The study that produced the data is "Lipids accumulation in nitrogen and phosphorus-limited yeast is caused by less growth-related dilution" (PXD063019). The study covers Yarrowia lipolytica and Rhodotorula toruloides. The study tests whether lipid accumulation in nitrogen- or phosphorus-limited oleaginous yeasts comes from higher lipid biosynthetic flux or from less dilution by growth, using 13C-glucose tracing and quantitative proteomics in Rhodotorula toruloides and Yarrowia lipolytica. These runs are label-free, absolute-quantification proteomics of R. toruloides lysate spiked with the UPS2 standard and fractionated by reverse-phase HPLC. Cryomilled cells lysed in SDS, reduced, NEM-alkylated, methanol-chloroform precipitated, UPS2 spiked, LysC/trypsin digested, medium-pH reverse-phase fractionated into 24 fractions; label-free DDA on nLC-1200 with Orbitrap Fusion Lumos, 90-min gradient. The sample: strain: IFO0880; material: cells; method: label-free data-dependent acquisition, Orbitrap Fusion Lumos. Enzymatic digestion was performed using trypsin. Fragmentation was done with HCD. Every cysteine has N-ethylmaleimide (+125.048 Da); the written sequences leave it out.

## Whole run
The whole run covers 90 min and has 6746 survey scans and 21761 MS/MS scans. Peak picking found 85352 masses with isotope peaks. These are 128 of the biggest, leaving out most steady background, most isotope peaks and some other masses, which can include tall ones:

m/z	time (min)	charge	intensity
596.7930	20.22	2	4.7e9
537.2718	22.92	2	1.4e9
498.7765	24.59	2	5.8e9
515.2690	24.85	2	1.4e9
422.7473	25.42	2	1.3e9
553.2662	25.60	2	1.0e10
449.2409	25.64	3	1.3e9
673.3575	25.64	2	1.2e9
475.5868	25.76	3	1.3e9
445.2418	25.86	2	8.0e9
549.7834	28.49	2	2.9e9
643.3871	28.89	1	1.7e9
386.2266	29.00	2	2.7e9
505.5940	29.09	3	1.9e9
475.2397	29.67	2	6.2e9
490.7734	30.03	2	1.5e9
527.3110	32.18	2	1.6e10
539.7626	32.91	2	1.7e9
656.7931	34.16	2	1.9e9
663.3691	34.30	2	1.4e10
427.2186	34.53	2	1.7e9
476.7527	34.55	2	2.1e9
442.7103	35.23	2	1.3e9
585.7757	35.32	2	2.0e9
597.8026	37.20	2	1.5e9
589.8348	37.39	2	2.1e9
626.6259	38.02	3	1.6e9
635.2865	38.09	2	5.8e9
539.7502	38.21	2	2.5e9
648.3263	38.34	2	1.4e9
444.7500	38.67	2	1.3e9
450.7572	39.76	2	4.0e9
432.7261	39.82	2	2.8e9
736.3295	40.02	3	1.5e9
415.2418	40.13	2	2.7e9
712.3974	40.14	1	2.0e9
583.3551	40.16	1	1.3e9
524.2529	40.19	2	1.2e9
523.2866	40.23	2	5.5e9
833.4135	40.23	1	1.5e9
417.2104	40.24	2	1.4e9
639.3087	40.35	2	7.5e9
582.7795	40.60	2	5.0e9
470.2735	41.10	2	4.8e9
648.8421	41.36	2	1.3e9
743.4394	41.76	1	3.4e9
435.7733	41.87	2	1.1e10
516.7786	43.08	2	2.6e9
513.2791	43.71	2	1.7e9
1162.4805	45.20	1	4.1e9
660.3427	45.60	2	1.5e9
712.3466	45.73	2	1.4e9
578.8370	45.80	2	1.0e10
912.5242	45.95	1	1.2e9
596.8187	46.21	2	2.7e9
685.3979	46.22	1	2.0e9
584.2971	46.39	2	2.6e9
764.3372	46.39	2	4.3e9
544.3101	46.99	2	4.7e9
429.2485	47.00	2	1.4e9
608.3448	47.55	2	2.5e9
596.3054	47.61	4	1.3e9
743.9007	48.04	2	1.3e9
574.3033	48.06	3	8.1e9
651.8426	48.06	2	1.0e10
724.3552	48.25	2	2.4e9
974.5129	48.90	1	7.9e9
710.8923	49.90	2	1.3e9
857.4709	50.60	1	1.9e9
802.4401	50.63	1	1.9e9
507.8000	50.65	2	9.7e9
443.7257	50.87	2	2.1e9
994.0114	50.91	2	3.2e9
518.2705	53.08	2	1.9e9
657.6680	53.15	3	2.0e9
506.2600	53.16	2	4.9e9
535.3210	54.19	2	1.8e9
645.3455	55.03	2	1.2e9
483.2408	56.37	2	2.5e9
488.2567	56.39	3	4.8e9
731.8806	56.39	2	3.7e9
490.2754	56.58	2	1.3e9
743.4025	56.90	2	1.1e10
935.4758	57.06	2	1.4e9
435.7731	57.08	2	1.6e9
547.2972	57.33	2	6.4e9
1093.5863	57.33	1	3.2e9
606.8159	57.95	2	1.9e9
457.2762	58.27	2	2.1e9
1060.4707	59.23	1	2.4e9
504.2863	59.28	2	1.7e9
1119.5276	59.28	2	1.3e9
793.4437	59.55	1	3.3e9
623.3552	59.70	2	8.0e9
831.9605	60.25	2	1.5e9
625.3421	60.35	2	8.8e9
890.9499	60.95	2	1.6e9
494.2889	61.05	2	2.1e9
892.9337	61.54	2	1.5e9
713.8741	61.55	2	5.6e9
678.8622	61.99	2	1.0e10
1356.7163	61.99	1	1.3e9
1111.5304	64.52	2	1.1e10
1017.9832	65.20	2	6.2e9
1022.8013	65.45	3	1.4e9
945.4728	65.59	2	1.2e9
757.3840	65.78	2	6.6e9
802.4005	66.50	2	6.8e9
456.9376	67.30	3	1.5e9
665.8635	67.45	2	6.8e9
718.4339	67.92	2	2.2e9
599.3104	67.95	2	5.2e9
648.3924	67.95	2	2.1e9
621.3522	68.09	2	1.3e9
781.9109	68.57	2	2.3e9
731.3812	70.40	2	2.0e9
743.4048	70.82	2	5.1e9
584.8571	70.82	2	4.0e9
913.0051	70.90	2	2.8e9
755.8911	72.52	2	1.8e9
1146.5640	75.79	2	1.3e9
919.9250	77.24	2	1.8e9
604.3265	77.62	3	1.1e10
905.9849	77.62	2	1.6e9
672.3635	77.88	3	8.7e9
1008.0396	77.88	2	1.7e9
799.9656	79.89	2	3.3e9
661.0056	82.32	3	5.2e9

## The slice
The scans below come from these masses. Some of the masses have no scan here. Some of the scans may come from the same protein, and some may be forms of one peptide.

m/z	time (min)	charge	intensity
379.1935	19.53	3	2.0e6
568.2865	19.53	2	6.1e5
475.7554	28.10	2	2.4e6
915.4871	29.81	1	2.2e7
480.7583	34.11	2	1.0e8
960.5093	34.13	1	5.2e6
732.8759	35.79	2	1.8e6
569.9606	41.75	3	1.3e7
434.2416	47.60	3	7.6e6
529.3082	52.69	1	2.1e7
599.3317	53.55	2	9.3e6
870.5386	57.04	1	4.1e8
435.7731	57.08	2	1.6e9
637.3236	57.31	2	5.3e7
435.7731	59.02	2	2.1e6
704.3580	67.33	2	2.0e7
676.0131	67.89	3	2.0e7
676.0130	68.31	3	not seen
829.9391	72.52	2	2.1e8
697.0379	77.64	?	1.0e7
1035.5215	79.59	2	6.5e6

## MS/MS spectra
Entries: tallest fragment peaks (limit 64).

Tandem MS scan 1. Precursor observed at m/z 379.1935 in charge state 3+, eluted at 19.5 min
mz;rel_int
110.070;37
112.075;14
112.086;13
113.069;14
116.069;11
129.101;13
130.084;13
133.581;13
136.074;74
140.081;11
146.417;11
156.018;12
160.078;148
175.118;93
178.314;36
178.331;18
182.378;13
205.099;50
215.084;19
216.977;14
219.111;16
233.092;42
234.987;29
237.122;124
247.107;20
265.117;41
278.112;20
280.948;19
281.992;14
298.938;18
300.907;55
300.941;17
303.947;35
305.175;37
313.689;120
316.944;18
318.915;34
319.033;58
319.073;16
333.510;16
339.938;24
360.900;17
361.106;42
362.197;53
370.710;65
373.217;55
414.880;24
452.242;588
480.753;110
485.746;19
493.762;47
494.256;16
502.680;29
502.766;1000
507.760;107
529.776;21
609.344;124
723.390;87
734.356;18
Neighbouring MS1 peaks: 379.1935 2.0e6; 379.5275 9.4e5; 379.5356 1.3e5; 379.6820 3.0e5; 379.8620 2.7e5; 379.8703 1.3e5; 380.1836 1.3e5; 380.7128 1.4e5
First choice: MTYNPRPTR (secure)
Ion assignments: 502.77 -> y8++ | 452.24 -> y7++ | 237.12 -> internal TY-CO | 609.34 -> y5-NH3+ | 313.69 -> y5++ | 175.12 -> y1+ | 723.39 -> y6-NH3+ | 136.07 -> immonium Y | 370.71 -> y6++ | 373.22 -> y3+ | 362.20 -> y6-NH3++ | 205.10 -> a2+ | 493.76 -> y8-H2O++ | 233.09 -> b2+ | 265.12 -> internal TY | 305.18 -> y5-NH3++ | 247.11 -> internal TY-H2O | 278.11 -> internal YN | 215.08 -> b2-H2O+ | 494.26 -> y8-NH3++ | 112.09 -> immonium R-NH3

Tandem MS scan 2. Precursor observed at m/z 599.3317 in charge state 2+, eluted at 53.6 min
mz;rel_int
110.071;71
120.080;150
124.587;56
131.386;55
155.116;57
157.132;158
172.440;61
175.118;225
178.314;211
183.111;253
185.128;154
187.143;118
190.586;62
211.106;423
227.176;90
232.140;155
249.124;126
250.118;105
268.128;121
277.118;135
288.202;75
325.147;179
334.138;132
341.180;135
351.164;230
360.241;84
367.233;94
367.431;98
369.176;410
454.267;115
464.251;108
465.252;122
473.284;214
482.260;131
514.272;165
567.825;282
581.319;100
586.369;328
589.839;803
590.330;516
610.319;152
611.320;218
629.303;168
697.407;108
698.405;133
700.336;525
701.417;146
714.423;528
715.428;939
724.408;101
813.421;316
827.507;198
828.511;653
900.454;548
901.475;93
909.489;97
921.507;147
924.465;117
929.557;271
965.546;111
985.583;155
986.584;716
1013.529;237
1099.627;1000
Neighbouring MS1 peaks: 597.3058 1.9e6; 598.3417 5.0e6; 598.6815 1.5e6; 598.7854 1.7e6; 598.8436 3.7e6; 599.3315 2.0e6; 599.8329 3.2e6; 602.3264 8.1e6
First choice: LALSLADNAGPR (secure)
Ion assignments: 900.45 -> y9+ | 700.34 -> y7+ | 590.33 -> precursor-H2O++ | 813.42 -> y8+ | 1013.53 -> y10+ | 175.12 -> y1+ | 629.30 -> y6+ | 514.27 -> y5+ | 157.13 -> a2+ | 185.13 -> b2+ | 367.23 -> b4-H2O+

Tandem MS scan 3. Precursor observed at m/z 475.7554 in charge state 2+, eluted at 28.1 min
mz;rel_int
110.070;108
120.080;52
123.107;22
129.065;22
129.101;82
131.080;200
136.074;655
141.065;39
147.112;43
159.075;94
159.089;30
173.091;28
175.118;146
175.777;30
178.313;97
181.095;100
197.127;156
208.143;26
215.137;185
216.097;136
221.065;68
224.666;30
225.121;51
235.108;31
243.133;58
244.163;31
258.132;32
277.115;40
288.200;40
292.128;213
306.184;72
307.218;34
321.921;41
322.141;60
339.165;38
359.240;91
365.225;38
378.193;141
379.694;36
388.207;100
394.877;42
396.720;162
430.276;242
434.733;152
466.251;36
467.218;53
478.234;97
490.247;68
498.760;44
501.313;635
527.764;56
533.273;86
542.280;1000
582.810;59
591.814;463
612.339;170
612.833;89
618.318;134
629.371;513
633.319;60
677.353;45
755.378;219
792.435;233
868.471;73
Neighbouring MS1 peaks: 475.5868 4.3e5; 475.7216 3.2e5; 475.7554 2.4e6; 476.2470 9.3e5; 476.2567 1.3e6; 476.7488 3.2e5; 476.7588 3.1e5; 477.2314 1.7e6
First choice: SAYQAAALR (secure)
Ion assignments: 136.07 -> immonium Y | 501.31 -> y5+ | 629.37 -> y6+ | 430.28 -> y4+ | 792.44 -> y7+ | 292.13 -> internal YQ | 131.08 -> a2+ | 612.34 -> y6-NH3+ | 396.72 -> y7++ | 175.12 -> y1+ | 388.21 -> y7-NH3++ | 159.08 -> b2+ | 359.24 -> y3+ | 322.14 -> b3+ | 288.20 -> y2+ | 141.07 -> b2-H2O+ | 235.11 -> internal AY

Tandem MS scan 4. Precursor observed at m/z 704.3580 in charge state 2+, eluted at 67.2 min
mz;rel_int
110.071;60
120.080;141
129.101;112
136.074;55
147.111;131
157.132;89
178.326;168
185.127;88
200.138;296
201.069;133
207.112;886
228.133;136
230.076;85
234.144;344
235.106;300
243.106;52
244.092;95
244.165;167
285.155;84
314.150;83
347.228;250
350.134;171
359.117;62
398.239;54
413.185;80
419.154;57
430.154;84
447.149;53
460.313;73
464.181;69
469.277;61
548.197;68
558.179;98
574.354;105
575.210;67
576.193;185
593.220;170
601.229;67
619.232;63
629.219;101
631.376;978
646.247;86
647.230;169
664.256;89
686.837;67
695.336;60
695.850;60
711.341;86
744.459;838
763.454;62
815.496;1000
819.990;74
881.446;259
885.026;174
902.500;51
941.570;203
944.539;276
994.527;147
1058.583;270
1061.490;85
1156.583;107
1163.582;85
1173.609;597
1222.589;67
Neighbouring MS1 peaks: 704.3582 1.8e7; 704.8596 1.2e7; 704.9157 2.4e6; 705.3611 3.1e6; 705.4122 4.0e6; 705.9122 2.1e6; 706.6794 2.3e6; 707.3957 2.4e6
First choice: SFDNEALGNILSK (secure)
Ion assignments: 815.50 -> y8+ | 631.38 -> y6+ | 207.11 -> a2+ | 744.46 -> y7+ | 1173.61 -> y11+ | 234.14 -> y2+ | 235.11 -> b2+ | 200.14 -> internal NI-CO | 944.54 -> y9+ | 1058.58 -> y10+ | 347.23 -> y3+ | 576.19 -> b5-NH3+ | 350.13 -> b3+ | 593.22 -> b5+ | 647.23 -> b6-NH3+ | 120.08 -> immonium F | 228.13 -> internal NI | 147.11 -> y1+ | 129.10 -> y1-H2O+ | 574.35 -> y5+ | 244.09 -> internal NE | 157.13 -> internal AL-CO | 664.26 -> b6+ | 185.13 -> internal AL | 646.25 -> b6-H2O+ | 230.08 -> internal DN | 1061.49 -> b10+ | 430.15 -> internal DNEA | 285.16 -> internal LGN | 460.31 -> y4+ | 464.18 -> b4+ | 575.21 -> b5-H2O+ | 359.12 -> internal DNE | 695.85 -> precursor-NH3++ | 398.24 -> internal LGNI | 447.15 -> b4-NH3+

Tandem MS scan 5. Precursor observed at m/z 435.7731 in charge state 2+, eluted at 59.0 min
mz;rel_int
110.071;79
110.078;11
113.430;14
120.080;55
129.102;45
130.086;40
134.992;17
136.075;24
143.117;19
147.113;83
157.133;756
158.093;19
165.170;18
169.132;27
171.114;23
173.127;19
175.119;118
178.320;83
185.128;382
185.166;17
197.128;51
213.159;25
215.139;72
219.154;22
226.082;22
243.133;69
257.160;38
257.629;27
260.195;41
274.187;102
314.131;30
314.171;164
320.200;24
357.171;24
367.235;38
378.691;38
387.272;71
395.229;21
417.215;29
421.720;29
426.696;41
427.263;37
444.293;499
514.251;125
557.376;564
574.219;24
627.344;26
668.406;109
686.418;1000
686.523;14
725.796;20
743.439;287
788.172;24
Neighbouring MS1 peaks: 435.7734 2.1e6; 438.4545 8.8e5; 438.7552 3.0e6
First choice: ALELGIVR (secure)
Ion assignments: 686.42 -> y6+ | 157.13 -> a2+ | 557.38 -> y5+ | 444.29 -> y4+ | 185.13 -> b2+ | 314.17 -> b3+ | 175.12 -> y1+ | 668.41 -> y6-H2O+ | 274.19 -> y2+ | 215.14 -> internal LE-CO | 387.27 -> y3+ | 243.13 -> internal LE | 257.16 -> y2-NH3+ | 213.16 -> internal IV | 171.11 -> internal LG | 143.12 -> internal LG-CO | 158.09 -> y1-NH3+ | 185.17 -> internal IV-CO

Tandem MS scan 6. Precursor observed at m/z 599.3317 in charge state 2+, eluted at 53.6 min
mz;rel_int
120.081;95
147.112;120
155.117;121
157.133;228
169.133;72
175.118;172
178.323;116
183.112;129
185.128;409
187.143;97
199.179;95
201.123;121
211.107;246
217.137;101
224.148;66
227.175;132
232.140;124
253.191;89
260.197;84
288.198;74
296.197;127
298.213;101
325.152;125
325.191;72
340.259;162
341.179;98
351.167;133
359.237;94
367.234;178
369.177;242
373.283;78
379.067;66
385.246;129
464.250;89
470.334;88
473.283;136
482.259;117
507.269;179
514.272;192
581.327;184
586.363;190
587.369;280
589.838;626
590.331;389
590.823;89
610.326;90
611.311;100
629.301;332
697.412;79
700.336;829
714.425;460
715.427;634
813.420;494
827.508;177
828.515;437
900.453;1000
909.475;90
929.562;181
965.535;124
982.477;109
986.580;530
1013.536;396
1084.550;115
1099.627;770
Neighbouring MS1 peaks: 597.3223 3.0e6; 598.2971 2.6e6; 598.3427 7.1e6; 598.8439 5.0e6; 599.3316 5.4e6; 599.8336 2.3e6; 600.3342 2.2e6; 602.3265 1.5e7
The same precursor as scan 2 and at about the same time. The peaks in common include scan 2's b2+, y1+, y5+, y6+, y7+, y8+, y9+ and y10+.
First choice: LALSLADNAGPR (secure)
Ion assignments: 900.45 -> y9+ | 700.34 -> y7+ | 813.42 -> y8+ | 185.13 -> b2+ | 1013.54 -> y10+ | 590.33 -> precursor-H2O++ | 629.30 -> y6+ | 157.13 -> a2+ | 514.27 -> y5+ | 507.27 -> y10++ | 367.23 -> b4-H2O+ | 175.12 -> y1+ | 385.25 -> b4+ | 298.21 -> b3+ | 909.48 -> b10-NH3+ | 590.82 -> precursor-NH3++

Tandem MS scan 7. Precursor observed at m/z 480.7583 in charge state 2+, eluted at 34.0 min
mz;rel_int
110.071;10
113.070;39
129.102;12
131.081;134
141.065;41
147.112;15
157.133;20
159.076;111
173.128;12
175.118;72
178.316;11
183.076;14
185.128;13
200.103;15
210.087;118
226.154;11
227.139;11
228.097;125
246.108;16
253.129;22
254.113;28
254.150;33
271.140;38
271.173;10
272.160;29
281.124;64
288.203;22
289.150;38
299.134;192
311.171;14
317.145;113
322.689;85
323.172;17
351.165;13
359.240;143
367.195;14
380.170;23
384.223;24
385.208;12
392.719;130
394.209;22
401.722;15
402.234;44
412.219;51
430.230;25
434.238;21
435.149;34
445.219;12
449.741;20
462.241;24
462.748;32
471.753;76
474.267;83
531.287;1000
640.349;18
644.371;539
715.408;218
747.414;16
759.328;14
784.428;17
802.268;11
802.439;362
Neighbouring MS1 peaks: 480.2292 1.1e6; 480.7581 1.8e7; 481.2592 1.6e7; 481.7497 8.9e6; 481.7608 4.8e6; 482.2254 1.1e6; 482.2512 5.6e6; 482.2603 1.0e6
First choice: GTSAIGDAIR (secure)
Ion assignments: 531.29 -> y5+ | 644.37 -> y6+ | 802.44 -> y8+ | 715.41 -> y7+ | 299.13 -> b4-H2O+ | 359.24 -> y3+ | 131.08 -> a2+ | 392.72 -> y8-H2O++ | 228.10 -> b3-H2O+ | 317.15 -> b4+ | 159.08 -> b2+ | 322.69 -> y6++ | 474.27 -> y4+ | 471.75 -> precursor-H2O++ | 175.12 -> y1+ | 412.22 -> b5-H2O+ | 402.23 -> a5+ | 141.07 -> b2-H2O+ | 289.15 -> a4+ | 254.15 -> internal SAI-H2O | 272.16 -> internal SAI | 430.23 -> b5+ | 288.20 -> y2+ | 157.13 -> internal AI-CO | 784.43 -> y8-H2O+ | 246.11 -> b3+ | 401.72 -> y8++ | 185.13 -> internal AI | 271.17 -> y2-NH3+

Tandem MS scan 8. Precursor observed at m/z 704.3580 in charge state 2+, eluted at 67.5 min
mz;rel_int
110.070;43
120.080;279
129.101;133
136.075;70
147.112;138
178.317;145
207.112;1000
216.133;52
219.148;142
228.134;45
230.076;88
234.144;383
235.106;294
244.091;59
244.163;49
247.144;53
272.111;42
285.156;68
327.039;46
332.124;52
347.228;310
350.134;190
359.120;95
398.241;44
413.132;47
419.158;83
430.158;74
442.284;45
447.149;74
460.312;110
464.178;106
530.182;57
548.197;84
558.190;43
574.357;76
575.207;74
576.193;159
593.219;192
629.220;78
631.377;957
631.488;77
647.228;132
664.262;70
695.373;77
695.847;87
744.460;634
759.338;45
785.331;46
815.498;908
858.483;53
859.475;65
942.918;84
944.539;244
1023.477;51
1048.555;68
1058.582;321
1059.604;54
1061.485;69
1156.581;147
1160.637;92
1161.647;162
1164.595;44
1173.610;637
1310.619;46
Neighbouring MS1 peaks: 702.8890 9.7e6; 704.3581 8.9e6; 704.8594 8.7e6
Same precursor as scan 4 and at about the same time. The peaks in common include scan 4's y4+, y5+, y6+, y7+, y8+, y9+, y10+ and y11+.
First choice: SFDNEALGNILSK (secure)
Ion assignments: 207.11 -> a2+ | 631.38 -> y6+ | 815.50 -> y8+ | 1173.61 -> y11+ | 744.46 -> y7+ | 234.14 -> y2+ | 1058.58 -> y10+ | 347.23 -> y3+ | 235.11 -> b2+ | 120.08 -> immonium F | 944.54 -> y9+ | 593.22 -> b5+ | 350.13 -> b3+ | 576.19 -> b5-NH3+ | 147.11 -> y1+ | 129.10 -> y1-H2O+ | 647.23 -> b6-NH3+ | 460.31 -> y4+ | 464.18 -> b4+ | 359.12 -> internal DNE | 230.08 -> internal DN | 695.85 -> precursor-NH3++ | 574.36 -> y5+ | 430.16 -> internal DNEA | 447.15 -> b4-NH3+ | 575.21 -> b5-H2O+ | 664.26 -> b6+ | 1061.49 -> b10+ | 285.16 -> internal LGN | 244.09 -> internal NE | 216.13 -> y2-H2O+ | 332.12 -> b3-H2O+ | 228.13 -> internal NI | 398.24 -> internal LGNI

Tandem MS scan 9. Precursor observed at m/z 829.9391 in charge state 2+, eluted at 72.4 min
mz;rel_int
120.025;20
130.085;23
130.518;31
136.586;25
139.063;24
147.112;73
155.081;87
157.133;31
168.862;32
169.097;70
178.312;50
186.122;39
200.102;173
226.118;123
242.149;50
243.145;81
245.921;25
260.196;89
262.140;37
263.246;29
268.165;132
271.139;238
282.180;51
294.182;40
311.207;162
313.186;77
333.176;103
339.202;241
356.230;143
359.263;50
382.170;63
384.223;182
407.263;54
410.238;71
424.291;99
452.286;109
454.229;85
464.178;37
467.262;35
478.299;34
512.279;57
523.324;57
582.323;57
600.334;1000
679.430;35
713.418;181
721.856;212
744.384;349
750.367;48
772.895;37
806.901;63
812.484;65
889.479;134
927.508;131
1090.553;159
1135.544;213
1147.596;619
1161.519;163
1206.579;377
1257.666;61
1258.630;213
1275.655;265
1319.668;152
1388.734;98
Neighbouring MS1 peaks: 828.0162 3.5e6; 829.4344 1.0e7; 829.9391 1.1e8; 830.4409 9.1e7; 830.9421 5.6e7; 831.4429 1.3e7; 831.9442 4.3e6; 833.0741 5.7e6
First choice: GAAALQGYDVLPGLADK (secure)
Ion assignments: 600.33 -> y6+ | 1147.60 -> y11+ | 1275.66 -> y12+ | 339.20 -> internal PGLA | 271.14 -> b4+ | 1258.63 -> y12-NH3+ | 384.22 -> b5+ | 713.42 -> y7+ | 200.10 -> b3+ | 356.23 -> a5+ | 268.17 -> internal LPG | 927.51 -> y9+ | 333.18 -> y3+ | 1388.73 -> y13+ | 155.08 -> internal PG | 454.23 -> internal PGLAD | 243.15 -> a4+ | 313.19 -> internal ALQ | 147.11 -> y1+ | 812.48 -> y8+ | 512.28 -> b6+ | 582.32 -> y6-H2O+ | 242.15 -> internal LQ | 464.18 -> internal QGYD | 262.14 -> y2+ | 130.09 -> y1-NH3+

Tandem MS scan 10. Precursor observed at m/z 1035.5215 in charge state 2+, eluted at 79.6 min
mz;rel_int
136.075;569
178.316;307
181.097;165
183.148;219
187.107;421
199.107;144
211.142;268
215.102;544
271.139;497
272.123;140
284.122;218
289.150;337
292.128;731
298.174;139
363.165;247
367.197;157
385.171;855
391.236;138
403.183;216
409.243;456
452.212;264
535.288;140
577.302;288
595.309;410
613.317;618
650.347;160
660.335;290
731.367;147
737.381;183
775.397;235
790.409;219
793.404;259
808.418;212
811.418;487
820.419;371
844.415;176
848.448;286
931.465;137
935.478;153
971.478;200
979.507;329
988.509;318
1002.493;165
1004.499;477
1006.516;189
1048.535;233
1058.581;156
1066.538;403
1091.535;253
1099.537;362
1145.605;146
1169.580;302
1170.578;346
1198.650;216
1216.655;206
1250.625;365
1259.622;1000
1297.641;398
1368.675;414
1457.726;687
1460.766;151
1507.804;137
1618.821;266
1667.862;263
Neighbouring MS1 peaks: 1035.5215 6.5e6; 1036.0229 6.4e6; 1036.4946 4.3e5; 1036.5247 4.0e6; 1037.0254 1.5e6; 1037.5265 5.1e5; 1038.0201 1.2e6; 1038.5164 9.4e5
First choice: DVSTPLPTPASPSPLSAYQAA (secure)
Ion assignments: 1259.62 -> y13+ | 385.17 -> b4-H2O+ | 292.13 -> internal YQ | 1457.73 -> y15+ | 613.32 -> b6+ | 136.08 -> immonium Y | 215.10 -> b2+ | 271.14 -> y3-H2O+ | 811.42 -> b8+ | 1004.50 -> y10+ | 409.24 -> internal TPLP | 187.11 -> a2+ | 595.31 -> b6-H2O+ | 1066.54 -> b11+ | 820.42 -> y8+ | 1250.63 -> b13+ | 289.15 -> y3+ | 979.51 -> b10+ | 660.34 -> internal PLSAYQ | 211.14 -> internal PL | 1618.82 -> b17+ | 452.21 -> y4+ | 1667.86 -> y17+ | 793.40 -> b8-H2O+ | 1091.54 -> y11+ | 363.17 -> internal AYQ | 1048.54 -> b11-H2O+ | 183.15 -> internal PL-CO | 284.12 -> b3-H2O+ | 403.18 -> b4+ | 181.10 -> internal TP-H2O | 367.20 -> internal PTPA | 1460.77 -> b15+ | 199.11 -> internal TP | 272.12 -> y3-NH3+ | 298.17 -> internal SPL

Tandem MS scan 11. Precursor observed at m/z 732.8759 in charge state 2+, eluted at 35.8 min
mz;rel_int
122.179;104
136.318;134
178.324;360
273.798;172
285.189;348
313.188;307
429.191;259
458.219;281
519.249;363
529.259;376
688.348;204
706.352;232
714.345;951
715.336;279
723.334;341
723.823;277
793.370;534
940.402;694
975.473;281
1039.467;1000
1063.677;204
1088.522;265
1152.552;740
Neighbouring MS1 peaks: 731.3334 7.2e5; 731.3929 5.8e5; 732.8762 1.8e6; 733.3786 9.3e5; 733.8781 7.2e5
First choice: AGAILVM(ox)STSGNTAR (probable)
Ion assignments: 1039.47 -> y10+ | 1152.55 -> y11+ | 940.40 -> y9+ | 793.37 -> y8+ | 975.47 -> y10-CH4SO+ | 688.35 -> y14-H2O++

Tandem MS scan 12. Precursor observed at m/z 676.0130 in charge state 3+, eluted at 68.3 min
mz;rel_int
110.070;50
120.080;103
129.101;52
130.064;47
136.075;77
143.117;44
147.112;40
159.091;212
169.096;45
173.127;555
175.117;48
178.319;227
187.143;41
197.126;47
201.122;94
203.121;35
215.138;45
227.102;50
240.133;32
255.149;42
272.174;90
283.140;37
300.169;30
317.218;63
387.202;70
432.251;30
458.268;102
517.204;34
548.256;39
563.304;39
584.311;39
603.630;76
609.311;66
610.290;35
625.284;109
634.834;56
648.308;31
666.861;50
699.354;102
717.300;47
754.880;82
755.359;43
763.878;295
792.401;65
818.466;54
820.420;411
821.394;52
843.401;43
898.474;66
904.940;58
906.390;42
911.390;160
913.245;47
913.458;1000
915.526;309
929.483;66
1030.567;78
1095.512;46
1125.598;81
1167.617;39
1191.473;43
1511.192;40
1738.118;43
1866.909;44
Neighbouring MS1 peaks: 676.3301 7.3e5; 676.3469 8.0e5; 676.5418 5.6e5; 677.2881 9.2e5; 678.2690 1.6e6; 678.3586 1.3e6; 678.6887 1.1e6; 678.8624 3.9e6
First choice: SIWLEETHDPPAYAVGLK (secure)
Ion assignments: 913.46 -> y16++ | 173.13 -> a2+ | 820.42 -> y15++ | 915.53 -> y9+ | 763.88 -> y14++ | 159.09 -> immonium W | 458.27 -> y9++ | 699.35 -> y13++ | 201.12 -> b2+ | 272.17 -> internal IW-CO | 754.88 -> y14-H2O++ | 1030.57 -> y10+ | 136.08 -> immonium Y | 387.20 -> b3+ | 609.31 -> y16+++ | 317.22 -> y3+ | 904.94 -> y16-NH3++ | 634.83 -> y12++ | 818.47 -> y8+ | 129.10 -> y1-H2O+ | 110.07 -> immonium H | 169.10 -> internal PA | 755.36 -> y14-NH3++ | 147.11 -> y1+ | 1167.62 -> y11+ | 584.31 -> y11++ | 300.17 -> internal IW

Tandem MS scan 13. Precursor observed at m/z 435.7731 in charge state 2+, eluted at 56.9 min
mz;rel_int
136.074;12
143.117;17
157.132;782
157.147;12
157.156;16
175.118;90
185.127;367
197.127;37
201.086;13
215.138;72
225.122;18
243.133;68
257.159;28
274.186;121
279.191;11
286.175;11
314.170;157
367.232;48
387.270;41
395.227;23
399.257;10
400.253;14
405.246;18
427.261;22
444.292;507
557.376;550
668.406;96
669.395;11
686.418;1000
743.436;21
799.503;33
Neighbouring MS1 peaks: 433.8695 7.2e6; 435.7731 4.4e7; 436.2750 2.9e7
Same precursor as scan 5, but 2 min earlier. The peaks in common include scan 5's b2+, b3+, y1+, y2+, y3+, y4+, y5+ and y6+.
First choice: ALELGIVR (secure)
Ion assignments: 686.42 -> y6+ | 157.13 -> a2+ | 557.38 -> y5+ | 444.29 -> y4+ | 185.13 -> b2+ | 314.17 -> b3+ | 274.19 -> y2+ | 668.41 -> y6-H2O+ | 175.12 -> y1+ | 215.14 -> internal LE-CO | 243.13 -> internal LE | 387.27 -> y3+ | 799.50 -> y7+ | 257.16 -> y2-NH3+ | 225.12 -> internal LE-H2O | 400.25 -> y7++ | 279.19 -> y5++ | 286.18 -> a3+ | 669.40 -> y6-NH3+

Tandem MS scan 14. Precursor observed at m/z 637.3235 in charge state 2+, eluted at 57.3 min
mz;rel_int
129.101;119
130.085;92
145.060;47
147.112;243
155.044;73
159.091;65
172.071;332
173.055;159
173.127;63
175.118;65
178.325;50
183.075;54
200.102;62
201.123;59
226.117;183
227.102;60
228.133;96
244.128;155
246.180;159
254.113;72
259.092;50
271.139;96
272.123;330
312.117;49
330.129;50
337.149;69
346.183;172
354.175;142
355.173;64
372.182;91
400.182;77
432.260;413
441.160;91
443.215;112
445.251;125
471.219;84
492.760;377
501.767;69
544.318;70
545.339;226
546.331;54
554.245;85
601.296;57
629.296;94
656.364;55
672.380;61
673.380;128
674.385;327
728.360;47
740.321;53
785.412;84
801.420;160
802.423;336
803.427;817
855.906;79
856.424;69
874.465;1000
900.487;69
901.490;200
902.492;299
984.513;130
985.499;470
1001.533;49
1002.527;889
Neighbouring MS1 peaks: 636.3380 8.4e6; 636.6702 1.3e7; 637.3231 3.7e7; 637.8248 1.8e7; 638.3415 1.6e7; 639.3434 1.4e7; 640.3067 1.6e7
First choice: DGVQAEEIWVK (secure)
Ion assignments: 874.47 -> y7+ | 1002.53 -> y8+ | 803.43 -> y6+ | 985.50 -> y8-NH3+ | 432.26 -> y3+ | 492.76 -> y8-H2O++ | 272.12 -> b3+ | 674.39 -> y5+ | 147.11 -> y1+ | 545.34 -> y4+ | 173.06 -> b2+ | 246.18 -> y2+ | 244.13 -> a3+ | 984.51 -> y8-H2O+ | 129.10 -> y1-H2O+ | 443.22 -> internal AEEI | 228.13 -> internal VQ | 130.09 -> y1-NH3+ | 471.22 -> b5+ | 785.41 -> y6-H2O+ | 400.18 -> b4+ | 155.04 -> b2-H2O+ | 254.11 -> b3-H2O+ | 501.77 -> y8++ | 159.09 -> immonium W | 200.10 -> internal QA | 259.09 -> internal EE | 330.13 -> internal AEE | 312.12 -> internal AEE-H2O | 145.06 -> a2+

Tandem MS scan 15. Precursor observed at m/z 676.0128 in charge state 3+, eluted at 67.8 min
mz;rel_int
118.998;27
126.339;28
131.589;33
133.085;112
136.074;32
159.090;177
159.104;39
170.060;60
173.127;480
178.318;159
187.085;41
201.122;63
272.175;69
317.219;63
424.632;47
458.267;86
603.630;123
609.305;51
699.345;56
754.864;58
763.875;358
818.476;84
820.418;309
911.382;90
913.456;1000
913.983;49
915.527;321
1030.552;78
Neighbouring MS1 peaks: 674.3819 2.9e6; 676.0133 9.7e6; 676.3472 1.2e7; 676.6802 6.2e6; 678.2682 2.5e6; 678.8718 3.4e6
Same precursor as scan 12 and at about the same time. Shared peaks include that scan's y8+, y9+, y9++, y10+, y14++, y15++, y16++ and y16+++.
First choice: SIWLEETHDPPAYAVGLK (probable)
Ion assignments: 913.46 -> y16++ | 173.13 -> a2+ | 763.88 -> y14++ | 915.53 -> y9+ | 820.42 -> y15++ | 159.09 -> immonium W | 458.27 -> y9++ | 818.48 -> y8+ | 1030.55 -> y10+ | 317.22 -> y3+ | 201.12 -> b2+ | 754.86 -> y14-H2O++ | 609.31 -> y16+++ | 136.07 -> immonium Y

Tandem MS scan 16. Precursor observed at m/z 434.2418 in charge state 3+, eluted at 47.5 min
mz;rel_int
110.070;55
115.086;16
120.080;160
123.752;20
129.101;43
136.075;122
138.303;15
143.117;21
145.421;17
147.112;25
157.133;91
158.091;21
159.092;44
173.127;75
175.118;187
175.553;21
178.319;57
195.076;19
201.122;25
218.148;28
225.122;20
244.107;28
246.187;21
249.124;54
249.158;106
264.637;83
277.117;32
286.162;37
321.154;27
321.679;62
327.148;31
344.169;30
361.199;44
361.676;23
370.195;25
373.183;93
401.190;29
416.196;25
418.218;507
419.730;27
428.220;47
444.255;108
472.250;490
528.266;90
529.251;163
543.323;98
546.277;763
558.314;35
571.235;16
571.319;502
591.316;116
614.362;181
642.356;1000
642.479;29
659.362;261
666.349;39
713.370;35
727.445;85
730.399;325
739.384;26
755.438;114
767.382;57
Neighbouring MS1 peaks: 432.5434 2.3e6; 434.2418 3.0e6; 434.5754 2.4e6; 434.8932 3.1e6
First choice: RDTVVAIQGWR (secure)
Ion assignments: 642.36 -> b6+ | 546.28 -> y4+ | 418.22 -> y3+ | 571.32 -> b5+ | 472.25 -> b4+ | 730.40 -> y6+ | 659.36 -> y5+ | 175.12 -> y1+ | 614.36 -> a6+ | 529.25 -> y4-NH3+ | 755.44 -> b7+ | 444.26 -> a4+ | 543.32 -> a5+ | 373.18 -> b3+ | 528.27 -> y4-H2O+ | 727.45 -> a7+ | 173.13 -> internal TV-CO | 321.68 -> b6++ | 361.20 -> y2+ | 159.09 -> immonium W | 286.16 -> b5++ | 713.37 -> y6-NH3+ | 344.17 -> y2-NH3+ | 401.19 -> y3-NH3+ | 244.11 -> internal GW | 201.12 -> internal TV | 158.09 -> y1-NH3+

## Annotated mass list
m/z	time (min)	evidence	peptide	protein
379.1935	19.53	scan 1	MTYNPRPTR	Pyruvate kinase (A0A0K3CAL1)
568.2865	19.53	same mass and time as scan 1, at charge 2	MTYNPRPTR	Pyruvate kinase (A0A0K3CAL1)
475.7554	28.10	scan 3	SAYQAAALR	RHTO0S14e03048g1_1 (A0A061BBS7)
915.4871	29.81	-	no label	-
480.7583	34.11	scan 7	GTSAIGDAIR	RHTO0S14e03048g1_1 (A0A061BBS7)
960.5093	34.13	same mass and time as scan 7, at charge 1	GTSAIGDAIR	RHTO0S14e03048g1_1 (A0A061BBS7)
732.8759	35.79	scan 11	AGAILVM(ox)STSGNTAR	Pyruvate kinase (A0A0K3CAL1)
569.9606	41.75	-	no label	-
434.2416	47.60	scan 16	RDTVVAIQGWR	Pyruvate kinase (A0A0K3CAL1)
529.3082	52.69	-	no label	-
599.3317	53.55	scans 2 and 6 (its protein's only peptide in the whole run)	LALSLADNAGPR	Zn(2)-C6 fungal-type domain-containing protein (A0A2T0ACL3) (rests on one peptide)
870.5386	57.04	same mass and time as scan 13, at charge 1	ALELGIVR	Pyruvate kinase (A0A0K3CAL1)
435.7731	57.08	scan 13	ALELGIVR	Pyruvate kinase (A0A0K3CAL1)
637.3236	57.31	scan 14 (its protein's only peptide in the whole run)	DGVQAEEIWVK	Uncharacterized protein (A0A0K3C8W4) (rests on one peptide)
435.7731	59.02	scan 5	ALELGIVR	Pyruvate kinase (A0A0K3CAL1)
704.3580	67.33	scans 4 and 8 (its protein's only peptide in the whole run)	SFDNEALGNILSK	Tubulin beta chain (A0A061AWI8) (rests on one peptide)
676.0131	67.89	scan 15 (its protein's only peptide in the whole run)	SIWLEETHDPPAYAVGLK	B-related factor 1 (A0A061BFJ9) (rests on one peptide)
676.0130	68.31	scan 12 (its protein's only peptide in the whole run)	SIWLEETHDPPAYAVGLK	B-related factor 1 (A0A061BFJ9) (rests on one peptide)
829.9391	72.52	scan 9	GAAALQGYDVLPGLADK	RHTO0S14e03048g1_1 (A0A061BBS7)
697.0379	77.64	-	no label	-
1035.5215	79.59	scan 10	DVSTPLPTPASPSPLSAYQAA	RHTO0S14e03048g1_1 (A0A061BBS7)

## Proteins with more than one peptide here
- Scans 1, 5, 11, 13 and 16: 4 peptides of Pyruvate kinase (FGENESH: predicted gene_3.225, A0A0K3CAL1). These scans cover residues 317-325, 408-422, 483-490 and 492-502 of its 529 residues.
- Scans 3, 7, 9 and 10: 4 peptides of RHTO0S14e03048g1_1 (RHTO0S_14e03048g, A0A061BBS7). These scans cover residues 12-21, 103-126 and 387-403 of its 467 residues.